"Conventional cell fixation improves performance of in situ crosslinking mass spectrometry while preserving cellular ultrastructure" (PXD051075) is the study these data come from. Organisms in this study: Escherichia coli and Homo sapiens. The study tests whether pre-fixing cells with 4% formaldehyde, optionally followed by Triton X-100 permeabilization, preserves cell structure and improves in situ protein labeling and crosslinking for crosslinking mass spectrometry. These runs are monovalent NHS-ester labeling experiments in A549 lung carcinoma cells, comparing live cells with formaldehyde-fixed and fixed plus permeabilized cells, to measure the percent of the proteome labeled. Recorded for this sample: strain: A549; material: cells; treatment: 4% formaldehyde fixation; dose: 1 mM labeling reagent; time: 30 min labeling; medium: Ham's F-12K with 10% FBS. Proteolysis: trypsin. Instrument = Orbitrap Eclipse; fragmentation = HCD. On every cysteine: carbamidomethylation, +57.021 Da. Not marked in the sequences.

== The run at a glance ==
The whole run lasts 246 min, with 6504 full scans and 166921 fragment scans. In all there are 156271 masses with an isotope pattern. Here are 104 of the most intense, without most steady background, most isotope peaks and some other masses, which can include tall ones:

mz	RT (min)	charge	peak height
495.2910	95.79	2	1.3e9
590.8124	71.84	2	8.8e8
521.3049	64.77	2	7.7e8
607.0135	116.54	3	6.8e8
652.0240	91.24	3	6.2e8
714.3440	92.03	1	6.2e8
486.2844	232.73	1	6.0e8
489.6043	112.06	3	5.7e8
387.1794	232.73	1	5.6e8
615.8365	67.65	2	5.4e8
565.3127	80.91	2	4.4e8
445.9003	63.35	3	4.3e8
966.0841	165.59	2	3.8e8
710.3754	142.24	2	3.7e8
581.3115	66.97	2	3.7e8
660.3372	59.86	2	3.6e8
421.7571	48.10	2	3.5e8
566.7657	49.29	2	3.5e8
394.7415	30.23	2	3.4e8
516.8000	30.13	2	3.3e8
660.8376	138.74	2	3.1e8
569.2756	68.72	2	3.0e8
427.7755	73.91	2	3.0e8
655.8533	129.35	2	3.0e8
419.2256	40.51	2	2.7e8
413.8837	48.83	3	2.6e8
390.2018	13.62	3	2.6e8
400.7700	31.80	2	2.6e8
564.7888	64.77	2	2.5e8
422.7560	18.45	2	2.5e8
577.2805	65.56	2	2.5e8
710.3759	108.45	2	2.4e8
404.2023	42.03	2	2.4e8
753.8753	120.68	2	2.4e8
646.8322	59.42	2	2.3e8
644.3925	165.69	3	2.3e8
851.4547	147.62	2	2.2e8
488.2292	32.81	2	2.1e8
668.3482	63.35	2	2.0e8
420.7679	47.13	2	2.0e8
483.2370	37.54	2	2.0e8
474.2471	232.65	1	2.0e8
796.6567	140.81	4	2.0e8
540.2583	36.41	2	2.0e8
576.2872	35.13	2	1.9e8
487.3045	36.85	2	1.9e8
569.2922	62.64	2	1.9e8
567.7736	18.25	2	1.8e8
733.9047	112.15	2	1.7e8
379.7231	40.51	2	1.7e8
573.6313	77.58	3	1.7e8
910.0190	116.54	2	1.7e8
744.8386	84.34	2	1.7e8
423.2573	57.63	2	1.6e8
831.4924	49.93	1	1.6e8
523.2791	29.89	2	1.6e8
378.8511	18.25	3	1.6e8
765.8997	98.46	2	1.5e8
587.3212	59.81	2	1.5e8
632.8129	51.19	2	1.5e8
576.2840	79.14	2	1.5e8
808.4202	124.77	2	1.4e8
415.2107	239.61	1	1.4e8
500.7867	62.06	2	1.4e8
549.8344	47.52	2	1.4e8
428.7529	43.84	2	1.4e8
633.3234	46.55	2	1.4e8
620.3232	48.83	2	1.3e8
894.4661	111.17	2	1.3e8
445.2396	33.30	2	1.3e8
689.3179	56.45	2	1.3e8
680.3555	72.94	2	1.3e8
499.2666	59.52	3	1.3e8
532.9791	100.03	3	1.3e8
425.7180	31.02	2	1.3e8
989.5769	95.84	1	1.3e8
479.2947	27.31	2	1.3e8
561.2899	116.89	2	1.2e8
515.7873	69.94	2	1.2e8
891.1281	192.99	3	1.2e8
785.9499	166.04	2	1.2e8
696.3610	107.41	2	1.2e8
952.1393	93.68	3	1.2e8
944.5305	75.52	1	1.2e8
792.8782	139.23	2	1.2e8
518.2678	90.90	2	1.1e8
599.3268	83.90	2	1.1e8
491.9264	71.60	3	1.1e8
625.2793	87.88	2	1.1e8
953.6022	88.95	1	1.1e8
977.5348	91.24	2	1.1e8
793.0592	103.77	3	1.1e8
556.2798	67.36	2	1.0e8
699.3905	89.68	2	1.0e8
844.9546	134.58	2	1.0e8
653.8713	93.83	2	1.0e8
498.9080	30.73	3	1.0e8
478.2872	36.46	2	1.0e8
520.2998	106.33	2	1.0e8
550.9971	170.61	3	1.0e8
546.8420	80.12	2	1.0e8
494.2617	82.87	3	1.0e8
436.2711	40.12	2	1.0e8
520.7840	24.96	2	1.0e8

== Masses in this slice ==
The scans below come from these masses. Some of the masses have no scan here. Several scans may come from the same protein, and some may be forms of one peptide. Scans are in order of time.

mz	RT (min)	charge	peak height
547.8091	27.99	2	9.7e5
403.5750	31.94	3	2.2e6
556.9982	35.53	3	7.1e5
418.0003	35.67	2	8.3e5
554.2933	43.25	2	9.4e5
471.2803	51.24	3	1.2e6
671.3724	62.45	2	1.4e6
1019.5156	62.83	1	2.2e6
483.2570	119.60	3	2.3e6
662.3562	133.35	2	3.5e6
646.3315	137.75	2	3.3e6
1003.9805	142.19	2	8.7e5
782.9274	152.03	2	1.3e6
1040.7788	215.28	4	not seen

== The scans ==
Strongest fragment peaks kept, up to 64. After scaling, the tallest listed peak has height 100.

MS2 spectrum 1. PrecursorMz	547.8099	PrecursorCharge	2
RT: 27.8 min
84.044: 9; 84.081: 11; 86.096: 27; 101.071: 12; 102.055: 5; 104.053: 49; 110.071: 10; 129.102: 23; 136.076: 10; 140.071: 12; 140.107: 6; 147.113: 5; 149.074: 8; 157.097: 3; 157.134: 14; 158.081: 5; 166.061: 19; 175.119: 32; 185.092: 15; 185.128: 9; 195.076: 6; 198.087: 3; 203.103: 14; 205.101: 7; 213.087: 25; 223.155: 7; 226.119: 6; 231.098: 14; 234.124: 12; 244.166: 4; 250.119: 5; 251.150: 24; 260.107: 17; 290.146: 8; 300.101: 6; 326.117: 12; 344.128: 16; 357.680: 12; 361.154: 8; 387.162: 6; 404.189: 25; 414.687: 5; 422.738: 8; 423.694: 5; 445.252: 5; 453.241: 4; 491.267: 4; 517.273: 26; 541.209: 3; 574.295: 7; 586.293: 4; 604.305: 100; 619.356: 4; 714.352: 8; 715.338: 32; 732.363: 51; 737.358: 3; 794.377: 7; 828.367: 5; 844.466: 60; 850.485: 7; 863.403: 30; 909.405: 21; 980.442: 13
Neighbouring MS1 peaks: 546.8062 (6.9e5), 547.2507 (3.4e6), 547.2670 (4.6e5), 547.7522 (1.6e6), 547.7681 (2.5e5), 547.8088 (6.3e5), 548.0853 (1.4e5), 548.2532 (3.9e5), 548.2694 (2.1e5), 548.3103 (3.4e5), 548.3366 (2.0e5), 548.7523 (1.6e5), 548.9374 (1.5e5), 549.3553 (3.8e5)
Peptide: IHPQYPK(+56.03)R (confidence 0.85)
Source protein: Hexokinase HKDC1 (HKDC1, Q2TB90)
Annotated peaks: y1 = 175.119, y4 = 619.356, y6 = 844.466, y6++ = 422.738, y7++ = 491.267, b2 = 251.150, a2 = 223.155, Imm-Q-NH3 = 84.044, Imm-L/I = 86.096, Imm-Q = 101.071, Imm-H = 110.071, Imm-Y = 136.076

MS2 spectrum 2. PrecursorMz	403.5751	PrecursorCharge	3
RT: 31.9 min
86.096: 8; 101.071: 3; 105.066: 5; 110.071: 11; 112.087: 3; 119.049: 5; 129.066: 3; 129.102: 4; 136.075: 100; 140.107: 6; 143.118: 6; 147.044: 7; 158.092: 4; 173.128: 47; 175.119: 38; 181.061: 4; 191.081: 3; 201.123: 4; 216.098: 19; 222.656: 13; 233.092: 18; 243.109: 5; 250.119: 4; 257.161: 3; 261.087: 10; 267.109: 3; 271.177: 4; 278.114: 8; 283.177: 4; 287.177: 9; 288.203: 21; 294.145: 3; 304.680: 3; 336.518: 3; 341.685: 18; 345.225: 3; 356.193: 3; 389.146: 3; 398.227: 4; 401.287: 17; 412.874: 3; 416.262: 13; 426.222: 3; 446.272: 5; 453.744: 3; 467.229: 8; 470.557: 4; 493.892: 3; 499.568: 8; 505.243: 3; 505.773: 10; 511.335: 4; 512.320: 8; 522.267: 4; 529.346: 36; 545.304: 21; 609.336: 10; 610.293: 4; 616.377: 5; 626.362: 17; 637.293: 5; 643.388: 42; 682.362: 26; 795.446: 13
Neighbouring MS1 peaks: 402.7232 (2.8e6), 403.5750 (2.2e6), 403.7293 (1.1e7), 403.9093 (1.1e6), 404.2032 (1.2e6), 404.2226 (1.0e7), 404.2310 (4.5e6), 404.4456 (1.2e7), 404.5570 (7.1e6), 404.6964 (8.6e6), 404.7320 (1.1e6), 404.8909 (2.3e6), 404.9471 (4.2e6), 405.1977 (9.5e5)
Peptide: K(+56.03)K(+56.03)SHGLATVR (confidence 0.30)
Source protein: Hexokinase HKDC1 (HKDC1, Q2TB90), if the peptide is right
Annotated peaks: y1 = 175.119, y4 = 446.272, y6 = 616.377, y1-NH3 = 158.092, y2-NH3 = 257.161, y5-H2O++ = 271.177, Imm-L/I = 86.096, Imm-H = 110.071, Imm-R-NH3 = 112.087

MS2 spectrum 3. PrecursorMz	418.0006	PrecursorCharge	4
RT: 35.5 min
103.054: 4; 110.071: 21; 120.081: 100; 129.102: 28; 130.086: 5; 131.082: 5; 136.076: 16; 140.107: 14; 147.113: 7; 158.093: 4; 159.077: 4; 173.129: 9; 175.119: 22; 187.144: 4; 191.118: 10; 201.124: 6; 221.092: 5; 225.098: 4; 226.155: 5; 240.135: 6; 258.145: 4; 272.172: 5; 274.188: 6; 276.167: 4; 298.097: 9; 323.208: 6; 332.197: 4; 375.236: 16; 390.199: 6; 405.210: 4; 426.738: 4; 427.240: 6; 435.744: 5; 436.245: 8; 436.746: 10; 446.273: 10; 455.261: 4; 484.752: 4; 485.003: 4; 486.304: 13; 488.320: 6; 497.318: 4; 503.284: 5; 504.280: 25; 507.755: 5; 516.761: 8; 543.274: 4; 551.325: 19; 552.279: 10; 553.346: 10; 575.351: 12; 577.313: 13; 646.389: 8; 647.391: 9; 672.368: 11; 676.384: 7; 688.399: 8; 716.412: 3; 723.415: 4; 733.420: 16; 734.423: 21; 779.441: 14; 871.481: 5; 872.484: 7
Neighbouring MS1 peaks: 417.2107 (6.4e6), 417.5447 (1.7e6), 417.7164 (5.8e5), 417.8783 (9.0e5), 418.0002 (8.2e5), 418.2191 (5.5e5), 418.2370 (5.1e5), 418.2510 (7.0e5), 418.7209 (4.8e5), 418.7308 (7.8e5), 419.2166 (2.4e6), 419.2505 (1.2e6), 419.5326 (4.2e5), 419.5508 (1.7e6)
Peptide: LSAKPAPPKPEPK(+56.03)PR (confidence 0.35)
Source protein: High mobility group nucleosome-binding domain-containing protein 3 (HMGN3, Q15651), if the peptide is right
Annotated peaks: y1 = 175.119, y2 = 272.172, y4 = 553.346, y6 = 779.441, y9++ = 551.325, b2 = 201.124, y1-NH3 = 158.093, b7-H2O = 647.391, a2 = 173.129

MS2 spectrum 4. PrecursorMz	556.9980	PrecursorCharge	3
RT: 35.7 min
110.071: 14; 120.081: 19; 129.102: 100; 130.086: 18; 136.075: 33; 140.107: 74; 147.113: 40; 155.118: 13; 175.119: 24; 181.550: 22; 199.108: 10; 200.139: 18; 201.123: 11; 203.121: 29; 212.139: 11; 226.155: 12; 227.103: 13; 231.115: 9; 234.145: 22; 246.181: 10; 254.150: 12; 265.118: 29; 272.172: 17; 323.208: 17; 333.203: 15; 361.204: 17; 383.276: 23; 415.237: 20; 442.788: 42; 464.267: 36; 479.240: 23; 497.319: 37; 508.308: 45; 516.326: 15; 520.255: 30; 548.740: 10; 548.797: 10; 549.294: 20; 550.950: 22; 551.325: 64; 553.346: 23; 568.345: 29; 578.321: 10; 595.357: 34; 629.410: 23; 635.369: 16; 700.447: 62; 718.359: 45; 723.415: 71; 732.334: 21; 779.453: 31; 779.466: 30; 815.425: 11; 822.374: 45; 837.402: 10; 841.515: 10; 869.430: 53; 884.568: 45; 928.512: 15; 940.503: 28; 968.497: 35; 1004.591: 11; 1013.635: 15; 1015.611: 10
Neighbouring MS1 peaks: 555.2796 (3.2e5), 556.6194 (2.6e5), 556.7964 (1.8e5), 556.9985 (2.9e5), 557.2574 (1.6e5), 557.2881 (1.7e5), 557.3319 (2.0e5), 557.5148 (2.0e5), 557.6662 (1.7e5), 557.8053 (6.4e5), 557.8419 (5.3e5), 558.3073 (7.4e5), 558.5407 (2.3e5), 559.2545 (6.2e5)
Peptide: LSAKPAPPK(+56.03)PEPKPR (confidence 0.85)
Source protein: High mobility group nucleosome-binding domain-containing protein 3 (HMGN3, Q15651)
Annotated peaks: y1 = 175.119, y2 = 272.172, y4 = 497.319, y6 = 723.415, y8 = 1004.591, y9++ = 551.325, b2 = 201.123, b6 = 568.345, b7++ = 333.203, b12++ = 635.369, b3-H2O = 254.150, b11-NH3++ = 578.321

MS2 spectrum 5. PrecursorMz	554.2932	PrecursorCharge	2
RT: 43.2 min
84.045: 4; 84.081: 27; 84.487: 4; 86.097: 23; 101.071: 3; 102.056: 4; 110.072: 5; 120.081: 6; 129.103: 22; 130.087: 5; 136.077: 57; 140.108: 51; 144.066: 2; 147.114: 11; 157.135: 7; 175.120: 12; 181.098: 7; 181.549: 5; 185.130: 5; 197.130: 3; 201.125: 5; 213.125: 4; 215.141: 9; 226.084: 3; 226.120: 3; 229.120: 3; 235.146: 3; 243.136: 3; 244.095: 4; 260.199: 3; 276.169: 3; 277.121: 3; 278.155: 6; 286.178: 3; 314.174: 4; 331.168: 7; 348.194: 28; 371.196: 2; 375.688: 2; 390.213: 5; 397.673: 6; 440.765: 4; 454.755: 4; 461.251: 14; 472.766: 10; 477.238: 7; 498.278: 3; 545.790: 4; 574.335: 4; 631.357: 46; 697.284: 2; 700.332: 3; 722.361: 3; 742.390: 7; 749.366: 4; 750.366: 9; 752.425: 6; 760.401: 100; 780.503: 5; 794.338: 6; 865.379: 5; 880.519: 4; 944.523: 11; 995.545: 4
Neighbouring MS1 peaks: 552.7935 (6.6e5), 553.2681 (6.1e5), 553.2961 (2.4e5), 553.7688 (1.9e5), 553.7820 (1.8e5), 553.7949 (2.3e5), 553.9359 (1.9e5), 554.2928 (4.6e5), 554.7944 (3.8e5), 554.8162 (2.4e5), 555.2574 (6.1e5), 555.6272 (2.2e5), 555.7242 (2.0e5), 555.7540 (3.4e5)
Peptide: YK(+56.03)EGLANTR (confidence 0.90)
Source protein: Hexokinase HKDC1 (HKDC1, Q2TB90)
Annotated peaks: y1 = 175.120, y2 = 276.169, y3 = 390.213, y4 = 461.251, y5 = 574.335, y6 = 631.357, y7 = 760.401, y8 = 944.523, y8++ = 472.766, b2 = 348.194, b3 = 477.238, y7-H2O = 742.390, b2-NH3 = 331.168, int. LA-CO = 157.135, int. LA = 185.130, int. K(+56.03)E-CO = 286.178, int. K(+56.03)E = 314.174, int. K(+56.03)EG = 371.196, Imm-E-H2O = 84.045, Imm-L/I = 86.097, Imm-E = 102.056, Imm-Y = 136.077

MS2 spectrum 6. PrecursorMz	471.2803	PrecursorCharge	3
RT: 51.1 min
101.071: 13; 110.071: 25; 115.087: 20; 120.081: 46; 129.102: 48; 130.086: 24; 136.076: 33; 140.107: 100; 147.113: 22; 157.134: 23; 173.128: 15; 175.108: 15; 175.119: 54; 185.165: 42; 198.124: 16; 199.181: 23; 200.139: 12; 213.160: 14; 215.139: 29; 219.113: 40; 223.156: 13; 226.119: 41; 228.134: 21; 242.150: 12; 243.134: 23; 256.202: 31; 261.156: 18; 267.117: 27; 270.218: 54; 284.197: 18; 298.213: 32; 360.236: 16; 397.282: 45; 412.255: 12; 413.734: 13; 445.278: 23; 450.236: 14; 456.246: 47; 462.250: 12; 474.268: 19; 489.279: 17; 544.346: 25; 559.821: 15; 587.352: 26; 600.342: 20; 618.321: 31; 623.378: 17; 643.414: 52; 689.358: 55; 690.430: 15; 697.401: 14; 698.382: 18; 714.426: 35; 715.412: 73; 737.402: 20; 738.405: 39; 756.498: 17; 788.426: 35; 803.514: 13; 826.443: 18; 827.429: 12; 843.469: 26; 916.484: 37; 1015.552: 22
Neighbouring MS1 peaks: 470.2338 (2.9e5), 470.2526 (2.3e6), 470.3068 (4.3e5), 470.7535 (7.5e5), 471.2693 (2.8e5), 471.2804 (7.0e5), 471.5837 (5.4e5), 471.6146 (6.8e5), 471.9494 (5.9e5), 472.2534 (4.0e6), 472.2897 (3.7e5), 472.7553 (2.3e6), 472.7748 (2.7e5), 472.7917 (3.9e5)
Peptide: VLK(+56.03)VQVAEEGKR (confidence 0.90)
Source protein: Hexokinase HKDC1 (HKDC1, Q2TB90)
Annotated peaks: y1 = 175.119, y3 = 360.236, y4 = 489.279, y5 = 618.321, y6 = 689.358, y7 = 788.426, y8 = 916.484, y9 = 1015.552, y10++ = 600.342, b2 = 213.160, b3 = 397.282, y8-NH3++ = 450.236, a2 = 185.165, int. K(+56.03)VQ = 412.255, Imm-Q = 101.071

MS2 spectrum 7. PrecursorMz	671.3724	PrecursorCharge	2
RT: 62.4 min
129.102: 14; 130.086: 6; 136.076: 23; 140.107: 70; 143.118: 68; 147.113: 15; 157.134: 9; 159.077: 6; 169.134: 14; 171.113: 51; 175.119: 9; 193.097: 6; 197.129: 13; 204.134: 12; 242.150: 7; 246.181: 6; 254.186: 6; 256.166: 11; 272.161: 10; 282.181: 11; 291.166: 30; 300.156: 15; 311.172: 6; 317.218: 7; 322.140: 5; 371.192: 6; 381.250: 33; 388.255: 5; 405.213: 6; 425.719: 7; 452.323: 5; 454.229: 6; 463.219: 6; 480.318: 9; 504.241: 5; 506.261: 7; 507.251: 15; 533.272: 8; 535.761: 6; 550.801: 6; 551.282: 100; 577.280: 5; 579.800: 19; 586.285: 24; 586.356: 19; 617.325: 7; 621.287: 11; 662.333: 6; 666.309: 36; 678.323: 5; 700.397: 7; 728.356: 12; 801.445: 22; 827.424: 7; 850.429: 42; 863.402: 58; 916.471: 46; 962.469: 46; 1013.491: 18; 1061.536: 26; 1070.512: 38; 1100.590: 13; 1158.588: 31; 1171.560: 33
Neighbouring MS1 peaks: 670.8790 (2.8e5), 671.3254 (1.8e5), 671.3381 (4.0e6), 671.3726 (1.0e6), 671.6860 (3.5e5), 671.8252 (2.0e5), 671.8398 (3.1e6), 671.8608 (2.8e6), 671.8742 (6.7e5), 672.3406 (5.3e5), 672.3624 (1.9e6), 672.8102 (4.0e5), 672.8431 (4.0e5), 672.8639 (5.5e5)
Peptide: GLAK(+56.03)DTNPTAAVK (confidence 0.90)
Source protein: Hexokinase HKDC1 (HKDC1, Q2TB90)
Annotated peaks: y1 = 147.113, y2 = 246.181, y3 = 317.218, y4 = 388.255, y6 = 586.356, y7 = 700.397, y8 = 801.445, y9 = 916.471, y10 = 1100.590, y10++ = 550.801, b2 = 171.113, b3 = 242.150, y1-H2O = 129.102, y1-NH3 = 130.086, a2 = 143.118, int. AK(+56.03)D = 371.192

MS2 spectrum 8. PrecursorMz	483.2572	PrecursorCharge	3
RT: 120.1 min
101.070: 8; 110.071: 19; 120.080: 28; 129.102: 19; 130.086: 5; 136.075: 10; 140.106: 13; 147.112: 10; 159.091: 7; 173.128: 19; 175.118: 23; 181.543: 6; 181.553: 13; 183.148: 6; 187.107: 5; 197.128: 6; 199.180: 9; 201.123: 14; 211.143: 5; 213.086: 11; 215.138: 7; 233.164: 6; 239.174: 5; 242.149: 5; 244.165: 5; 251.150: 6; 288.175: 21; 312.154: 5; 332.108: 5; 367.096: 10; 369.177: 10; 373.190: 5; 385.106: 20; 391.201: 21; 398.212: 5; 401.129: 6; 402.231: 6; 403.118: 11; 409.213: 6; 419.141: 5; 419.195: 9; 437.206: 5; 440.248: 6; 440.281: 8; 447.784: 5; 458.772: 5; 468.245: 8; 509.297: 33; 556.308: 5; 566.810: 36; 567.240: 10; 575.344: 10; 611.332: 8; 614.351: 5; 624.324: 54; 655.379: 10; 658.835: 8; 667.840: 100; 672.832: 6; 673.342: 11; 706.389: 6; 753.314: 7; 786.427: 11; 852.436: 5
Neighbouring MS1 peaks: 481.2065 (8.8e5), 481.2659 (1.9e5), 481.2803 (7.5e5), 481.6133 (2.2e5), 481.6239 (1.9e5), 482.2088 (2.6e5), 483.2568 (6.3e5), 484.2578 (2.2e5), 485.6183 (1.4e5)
Peptide: LSDDTLLDIMRR (confidence 0.99)
Source protein: Hexokinase HKDC1 (HKDC1, Q2TB90)
Annotated peaks: y1 = 175.118, y4 = 575.344, y4++ = 288.175, y6++ = 402.231, y7++ = 458.772, y8++ = 509.297, y9++ = 566.810, y10++ = 624.324, y11++ = 667.840, b2 = 201.123, y5-NH3 = 673.342, y6-NH3 = 786.427, y11-H2O++ = 658.835, a2 = 173.128, int. TL-H2O = 197.128, int. TL = 215.138, int. DDT = 332.108, int. SDDT = 419.141

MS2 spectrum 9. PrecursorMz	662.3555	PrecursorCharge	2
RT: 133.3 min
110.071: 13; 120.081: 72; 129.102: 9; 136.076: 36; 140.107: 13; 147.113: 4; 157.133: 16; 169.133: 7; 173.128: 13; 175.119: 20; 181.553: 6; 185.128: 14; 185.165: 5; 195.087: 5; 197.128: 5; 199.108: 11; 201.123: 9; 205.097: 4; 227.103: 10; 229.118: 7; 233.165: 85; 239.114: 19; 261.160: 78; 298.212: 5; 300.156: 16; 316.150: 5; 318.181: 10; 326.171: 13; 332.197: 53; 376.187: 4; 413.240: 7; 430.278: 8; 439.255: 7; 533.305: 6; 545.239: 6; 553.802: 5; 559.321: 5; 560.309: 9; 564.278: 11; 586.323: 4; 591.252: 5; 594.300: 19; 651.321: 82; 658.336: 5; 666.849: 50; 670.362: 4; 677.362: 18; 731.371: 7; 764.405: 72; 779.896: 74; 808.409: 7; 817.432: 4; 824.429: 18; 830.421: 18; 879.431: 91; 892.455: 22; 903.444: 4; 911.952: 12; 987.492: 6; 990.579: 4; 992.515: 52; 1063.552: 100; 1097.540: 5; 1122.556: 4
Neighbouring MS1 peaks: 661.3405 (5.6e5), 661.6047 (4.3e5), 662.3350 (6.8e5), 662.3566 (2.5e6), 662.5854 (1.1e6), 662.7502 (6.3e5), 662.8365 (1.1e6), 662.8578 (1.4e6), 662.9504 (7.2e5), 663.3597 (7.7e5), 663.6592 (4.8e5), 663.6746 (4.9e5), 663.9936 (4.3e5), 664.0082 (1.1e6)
Peptide: FLALDLGGTNFR (confidence 0.99)
Source protein: Hexokinase HKDC1 (HKDC1, Q2TB90) (or a close relative)
Annotated peaks: y1 = 175.119, y5 = 594.300, y6 = 651.321, y7 = 764.405, y8 = 879.431, y9 = 992.515, y10 = 1063.552, b2 = 261.160, b3 = 332.197, b5 = 560.309, a2 = 233.165, int. LA-CO = 157.133, int. LA = 185.128, int. LD-CO = 201.123, int. LD = 229.118, int. LAL = 298.212, int. ALD = 300.156, int. LALD = 413.240, Imm-F = 120.081
Probable second peptide in the scan: THPVEIFYTPEPERDYLEAAIR, charge 4, m/z 662.33; its peaks: b2 = 239.114, y4 = 430.278, y5 = 559.321, b5 = 564.278, b6 = 677.362, b7 = 824.429, b8 = 987.492

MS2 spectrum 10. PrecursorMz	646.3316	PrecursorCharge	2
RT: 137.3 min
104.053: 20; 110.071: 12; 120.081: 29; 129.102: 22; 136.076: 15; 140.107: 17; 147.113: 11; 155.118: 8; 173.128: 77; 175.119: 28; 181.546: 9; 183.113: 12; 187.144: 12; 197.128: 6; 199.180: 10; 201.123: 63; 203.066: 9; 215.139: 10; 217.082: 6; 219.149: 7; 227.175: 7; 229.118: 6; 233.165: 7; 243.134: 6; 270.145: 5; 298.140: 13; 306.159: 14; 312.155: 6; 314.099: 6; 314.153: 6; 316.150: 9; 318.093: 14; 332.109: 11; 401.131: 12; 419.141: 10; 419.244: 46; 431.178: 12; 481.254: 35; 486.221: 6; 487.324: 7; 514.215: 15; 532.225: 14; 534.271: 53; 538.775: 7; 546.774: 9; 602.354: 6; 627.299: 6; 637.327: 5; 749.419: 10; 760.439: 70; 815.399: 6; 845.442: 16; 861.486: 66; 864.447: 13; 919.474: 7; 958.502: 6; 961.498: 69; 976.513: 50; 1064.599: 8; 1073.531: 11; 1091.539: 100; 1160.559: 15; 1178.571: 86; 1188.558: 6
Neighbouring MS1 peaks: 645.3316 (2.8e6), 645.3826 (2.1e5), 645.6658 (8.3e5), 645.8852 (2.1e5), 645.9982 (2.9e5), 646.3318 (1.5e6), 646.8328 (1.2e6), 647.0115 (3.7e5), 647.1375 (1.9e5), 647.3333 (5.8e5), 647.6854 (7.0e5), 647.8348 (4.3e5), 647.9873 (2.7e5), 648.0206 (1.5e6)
Relative to scan 8, this peptide measures about 156.10 Da lighter. Recurring here: scan 8's b2 and y1. Moved by the same mass: that scan's y4 to 419.244 (y3 here).
Peptide: LSDDTLLDIMR (confidence 0.99)
Source protein: Hexokinase HKDC1 (HKDC1, Q2TB90)
Annotated peaks: y1 = 175.119, y2 = 306.159, y3 = 419.244, y4 = 534.271, y6 = 760.439, y7 = 861.486, y8 = 976.513, y9 = 1091.539, y10 = 1178.571, b2 = 201.123, b3 = 316.150, b4 = 431.178, b5 = 532.225, y8-H2O = 958.502, y9-H2O = 1073.531, y10-H2O = 1160.559, b2-H2O = 183.113, b3-H2O = 298.140, b5-H2O = 514.215, b6-H2O = 627.299, a2 = 173.128, p-H2O++ = 637.327, int. TL-CO = 187.144, int. TL-H2O = 197.128, int. LL-CO = 199.180, int. SD = 203.066, int. TL = 215.139, int. DT = 217.082, int. LL = 227.175, int. LD = 229.118, int. DDT-H2O = 314.099, int. SDD = 318.093, int. DDT = 332.109, int. SDDT = 419.141, Imm-M = 104.053

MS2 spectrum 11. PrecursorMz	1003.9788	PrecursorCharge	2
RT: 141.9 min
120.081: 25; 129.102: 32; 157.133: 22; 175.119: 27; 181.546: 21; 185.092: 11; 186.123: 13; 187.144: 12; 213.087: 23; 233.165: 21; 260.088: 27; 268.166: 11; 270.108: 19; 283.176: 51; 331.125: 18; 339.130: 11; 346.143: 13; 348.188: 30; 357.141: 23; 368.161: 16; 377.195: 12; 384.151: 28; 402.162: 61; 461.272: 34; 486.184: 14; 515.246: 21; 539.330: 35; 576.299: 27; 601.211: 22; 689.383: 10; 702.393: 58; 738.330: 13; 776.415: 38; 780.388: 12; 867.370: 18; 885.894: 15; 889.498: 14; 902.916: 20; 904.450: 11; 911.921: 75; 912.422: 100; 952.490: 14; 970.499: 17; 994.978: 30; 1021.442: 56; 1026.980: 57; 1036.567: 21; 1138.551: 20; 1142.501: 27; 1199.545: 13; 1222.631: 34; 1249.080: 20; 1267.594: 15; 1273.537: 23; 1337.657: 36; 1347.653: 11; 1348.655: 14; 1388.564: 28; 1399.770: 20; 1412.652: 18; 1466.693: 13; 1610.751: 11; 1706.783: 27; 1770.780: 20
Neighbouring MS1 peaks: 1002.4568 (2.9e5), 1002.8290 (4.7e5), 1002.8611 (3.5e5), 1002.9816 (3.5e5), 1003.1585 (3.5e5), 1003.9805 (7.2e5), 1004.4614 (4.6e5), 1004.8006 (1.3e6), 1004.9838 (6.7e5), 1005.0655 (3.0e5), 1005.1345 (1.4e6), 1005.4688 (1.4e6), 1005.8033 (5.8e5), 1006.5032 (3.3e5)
Peptide: AIPDGSEN(+0.98)GEFLSLDLGGSK (confidence 0.99)
Source protein: Hexokinase HKDC1 (HKDC1, Q2TB90)
Annotated peaks: y4 = 348.188, y5 = 461.272, y6 = 576.299, y7 = 689.383, y8 = 776.415, y9 = 889.498, y10 = 1036.567, y12 = 1222.631, y13 = 1337.657, y14 = 1466.693, y16 = 1610.751, y18++ = 911.921, y1-H2O = 129.102, y18-H2O++ = 902.916, a2 = 157.133, p-H2O++ = 994.978, int. DGS = 260.088, int. PDG = 270.108, int. PDGS = 357.141, int. PDGSE = 486.184, int. PDGSEN(+0.98) = 601.211, Imm-F = 120.081, y18++ isotope = 912.422

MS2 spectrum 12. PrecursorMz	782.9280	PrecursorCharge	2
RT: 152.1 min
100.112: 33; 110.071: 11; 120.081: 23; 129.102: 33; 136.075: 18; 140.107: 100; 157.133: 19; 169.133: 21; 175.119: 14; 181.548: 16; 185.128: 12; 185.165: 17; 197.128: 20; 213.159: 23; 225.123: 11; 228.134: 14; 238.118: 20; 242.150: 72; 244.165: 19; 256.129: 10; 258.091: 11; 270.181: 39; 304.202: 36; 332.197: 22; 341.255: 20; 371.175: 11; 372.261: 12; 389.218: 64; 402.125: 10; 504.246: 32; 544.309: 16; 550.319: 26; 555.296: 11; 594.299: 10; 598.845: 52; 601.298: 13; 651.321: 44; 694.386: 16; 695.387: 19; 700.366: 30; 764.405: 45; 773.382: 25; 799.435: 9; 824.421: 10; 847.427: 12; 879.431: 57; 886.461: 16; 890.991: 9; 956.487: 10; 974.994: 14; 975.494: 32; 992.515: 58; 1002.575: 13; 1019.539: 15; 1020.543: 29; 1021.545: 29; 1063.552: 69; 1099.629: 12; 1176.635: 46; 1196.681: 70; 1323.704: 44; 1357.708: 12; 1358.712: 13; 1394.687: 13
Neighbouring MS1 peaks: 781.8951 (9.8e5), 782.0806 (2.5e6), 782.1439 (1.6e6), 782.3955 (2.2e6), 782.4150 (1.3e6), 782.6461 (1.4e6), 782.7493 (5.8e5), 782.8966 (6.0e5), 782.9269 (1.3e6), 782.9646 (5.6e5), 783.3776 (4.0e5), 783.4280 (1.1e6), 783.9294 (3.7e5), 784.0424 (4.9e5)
Compared with scan 9, this peptide measures about 241.14 Da heavier. Shared peaks include that scan's y1, y5, y6, y7, y8, y9 and y10.
Peptide: GK(+56.03)FLALDLGGTNFR (confidence 0.90)
Source protein: Hexokinase HKDC1 (HKDC1, Q2TB90)
Annotated peaks: y1 = 175.119, y5 = 594.299, y6 = 651.321, y7 = 764.405, y8 = 879.431, y9 = 992.515, y10 = 1063.552, y11 = 1176.635, y12 = 1323.704, b2 = 242.150, b3 = 389.218, y9-NH3 = 975.494, b2-NH3 = 225.123, int. LGG = 228.134, int. FLA = 332.197, Imm-F = 120.081

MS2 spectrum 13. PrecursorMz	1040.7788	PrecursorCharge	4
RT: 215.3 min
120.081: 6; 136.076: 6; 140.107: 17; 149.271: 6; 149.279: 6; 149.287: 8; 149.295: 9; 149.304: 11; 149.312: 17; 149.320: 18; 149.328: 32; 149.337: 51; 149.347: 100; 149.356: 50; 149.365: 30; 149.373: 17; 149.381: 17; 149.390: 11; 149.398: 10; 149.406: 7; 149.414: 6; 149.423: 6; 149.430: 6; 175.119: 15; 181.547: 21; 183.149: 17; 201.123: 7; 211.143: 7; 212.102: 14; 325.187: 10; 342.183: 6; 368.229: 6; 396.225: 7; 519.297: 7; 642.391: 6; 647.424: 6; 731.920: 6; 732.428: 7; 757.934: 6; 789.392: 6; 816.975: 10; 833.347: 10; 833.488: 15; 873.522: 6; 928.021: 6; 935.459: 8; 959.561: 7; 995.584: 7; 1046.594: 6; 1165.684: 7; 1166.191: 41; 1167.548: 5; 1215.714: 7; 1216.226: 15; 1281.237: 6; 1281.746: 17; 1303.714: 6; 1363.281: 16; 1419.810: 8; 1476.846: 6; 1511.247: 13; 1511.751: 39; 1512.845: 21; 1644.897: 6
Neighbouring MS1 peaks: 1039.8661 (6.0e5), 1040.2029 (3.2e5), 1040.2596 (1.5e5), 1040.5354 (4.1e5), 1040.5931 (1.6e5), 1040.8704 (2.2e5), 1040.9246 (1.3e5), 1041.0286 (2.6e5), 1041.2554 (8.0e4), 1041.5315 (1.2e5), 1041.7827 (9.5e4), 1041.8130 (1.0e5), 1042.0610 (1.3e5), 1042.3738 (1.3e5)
Peptide: MQSSIN(+0.98)GNPPLPNPFGDPNLSQPIMPIQQNVADILFVR (confidence 0.50) / MQSSINGN(+0.98)PPLPNPFGDPNLSQPIMPIQQNVADILFVR (confidence 0.05)
Too few site-determining ions to place the modification firmly.
Source protein: Ubiquitin carboxyl-terminal hydrolase 9X (USP9X, Q93008), if the peptide is right
Annotated peaks, taking the likeliest candidate: y1 = 175.119, y5 = 647.424, y7 = 833.488, y9 = 1046.594, y13 = 1512.845, b8 = 833.347, Imm-F = 120.081

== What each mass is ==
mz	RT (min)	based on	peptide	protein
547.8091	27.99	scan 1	IHPQYPK(+56.03)R	HKDC1
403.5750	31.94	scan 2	K(+56.03)K(+56.03)SHGLATVR (only a guess)	HKDC1, if the peptide is right
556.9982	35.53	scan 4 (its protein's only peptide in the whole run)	LSAKPAPPK(+56.03)PEPKPR	HMGN3 (rests on one peptide)
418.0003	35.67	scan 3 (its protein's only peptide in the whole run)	LSAKPAPPKPEPK(+56.03)PR (only a guess)	HMGN3, if the peptide is right (rests on one peptide)
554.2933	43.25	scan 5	YK(+56.03)EGLANTR	HKDC1
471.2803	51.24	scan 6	VLK(+56.03)VQVAEEGKR	HKDC1
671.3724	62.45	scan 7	GLAK(+56.03)DTNPTAAVK	HKDC1
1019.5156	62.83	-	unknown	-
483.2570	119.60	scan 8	LSDDTLLDIMRR	HKDC1
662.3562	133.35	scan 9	FLALDLGGTNFR	HKDC1 (or a close relative)
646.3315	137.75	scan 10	LSDDTLLDIMR	HKDC1
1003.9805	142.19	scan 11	AIPDGSEN(+0.98)GEFLSLDLGGSK	HKDC1
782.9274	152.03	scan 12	GK(+56.03)FLALDLGGTNFR	HKDC1
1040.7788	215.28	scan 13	MQSSIN(+0.98)GNPPLPNPFGDPNLSQPIMPIQQNVADILFVR (uncertain)	USP9X, if the peptide is right

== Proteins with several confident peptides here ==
- Scans 1, 5, 6, 7, 8, 9, 10, 11 and 12: 9 peptides of Hexokinase HKDC1 (HKDC1, Q2TB90). These scans cover residues 31-42, 50-62, 70-89, 92-103, 345-353, 419-426 and 526-539 of its 917 residues. 1 of the peptides could also come from a close relative. Scan 2 may belong here too.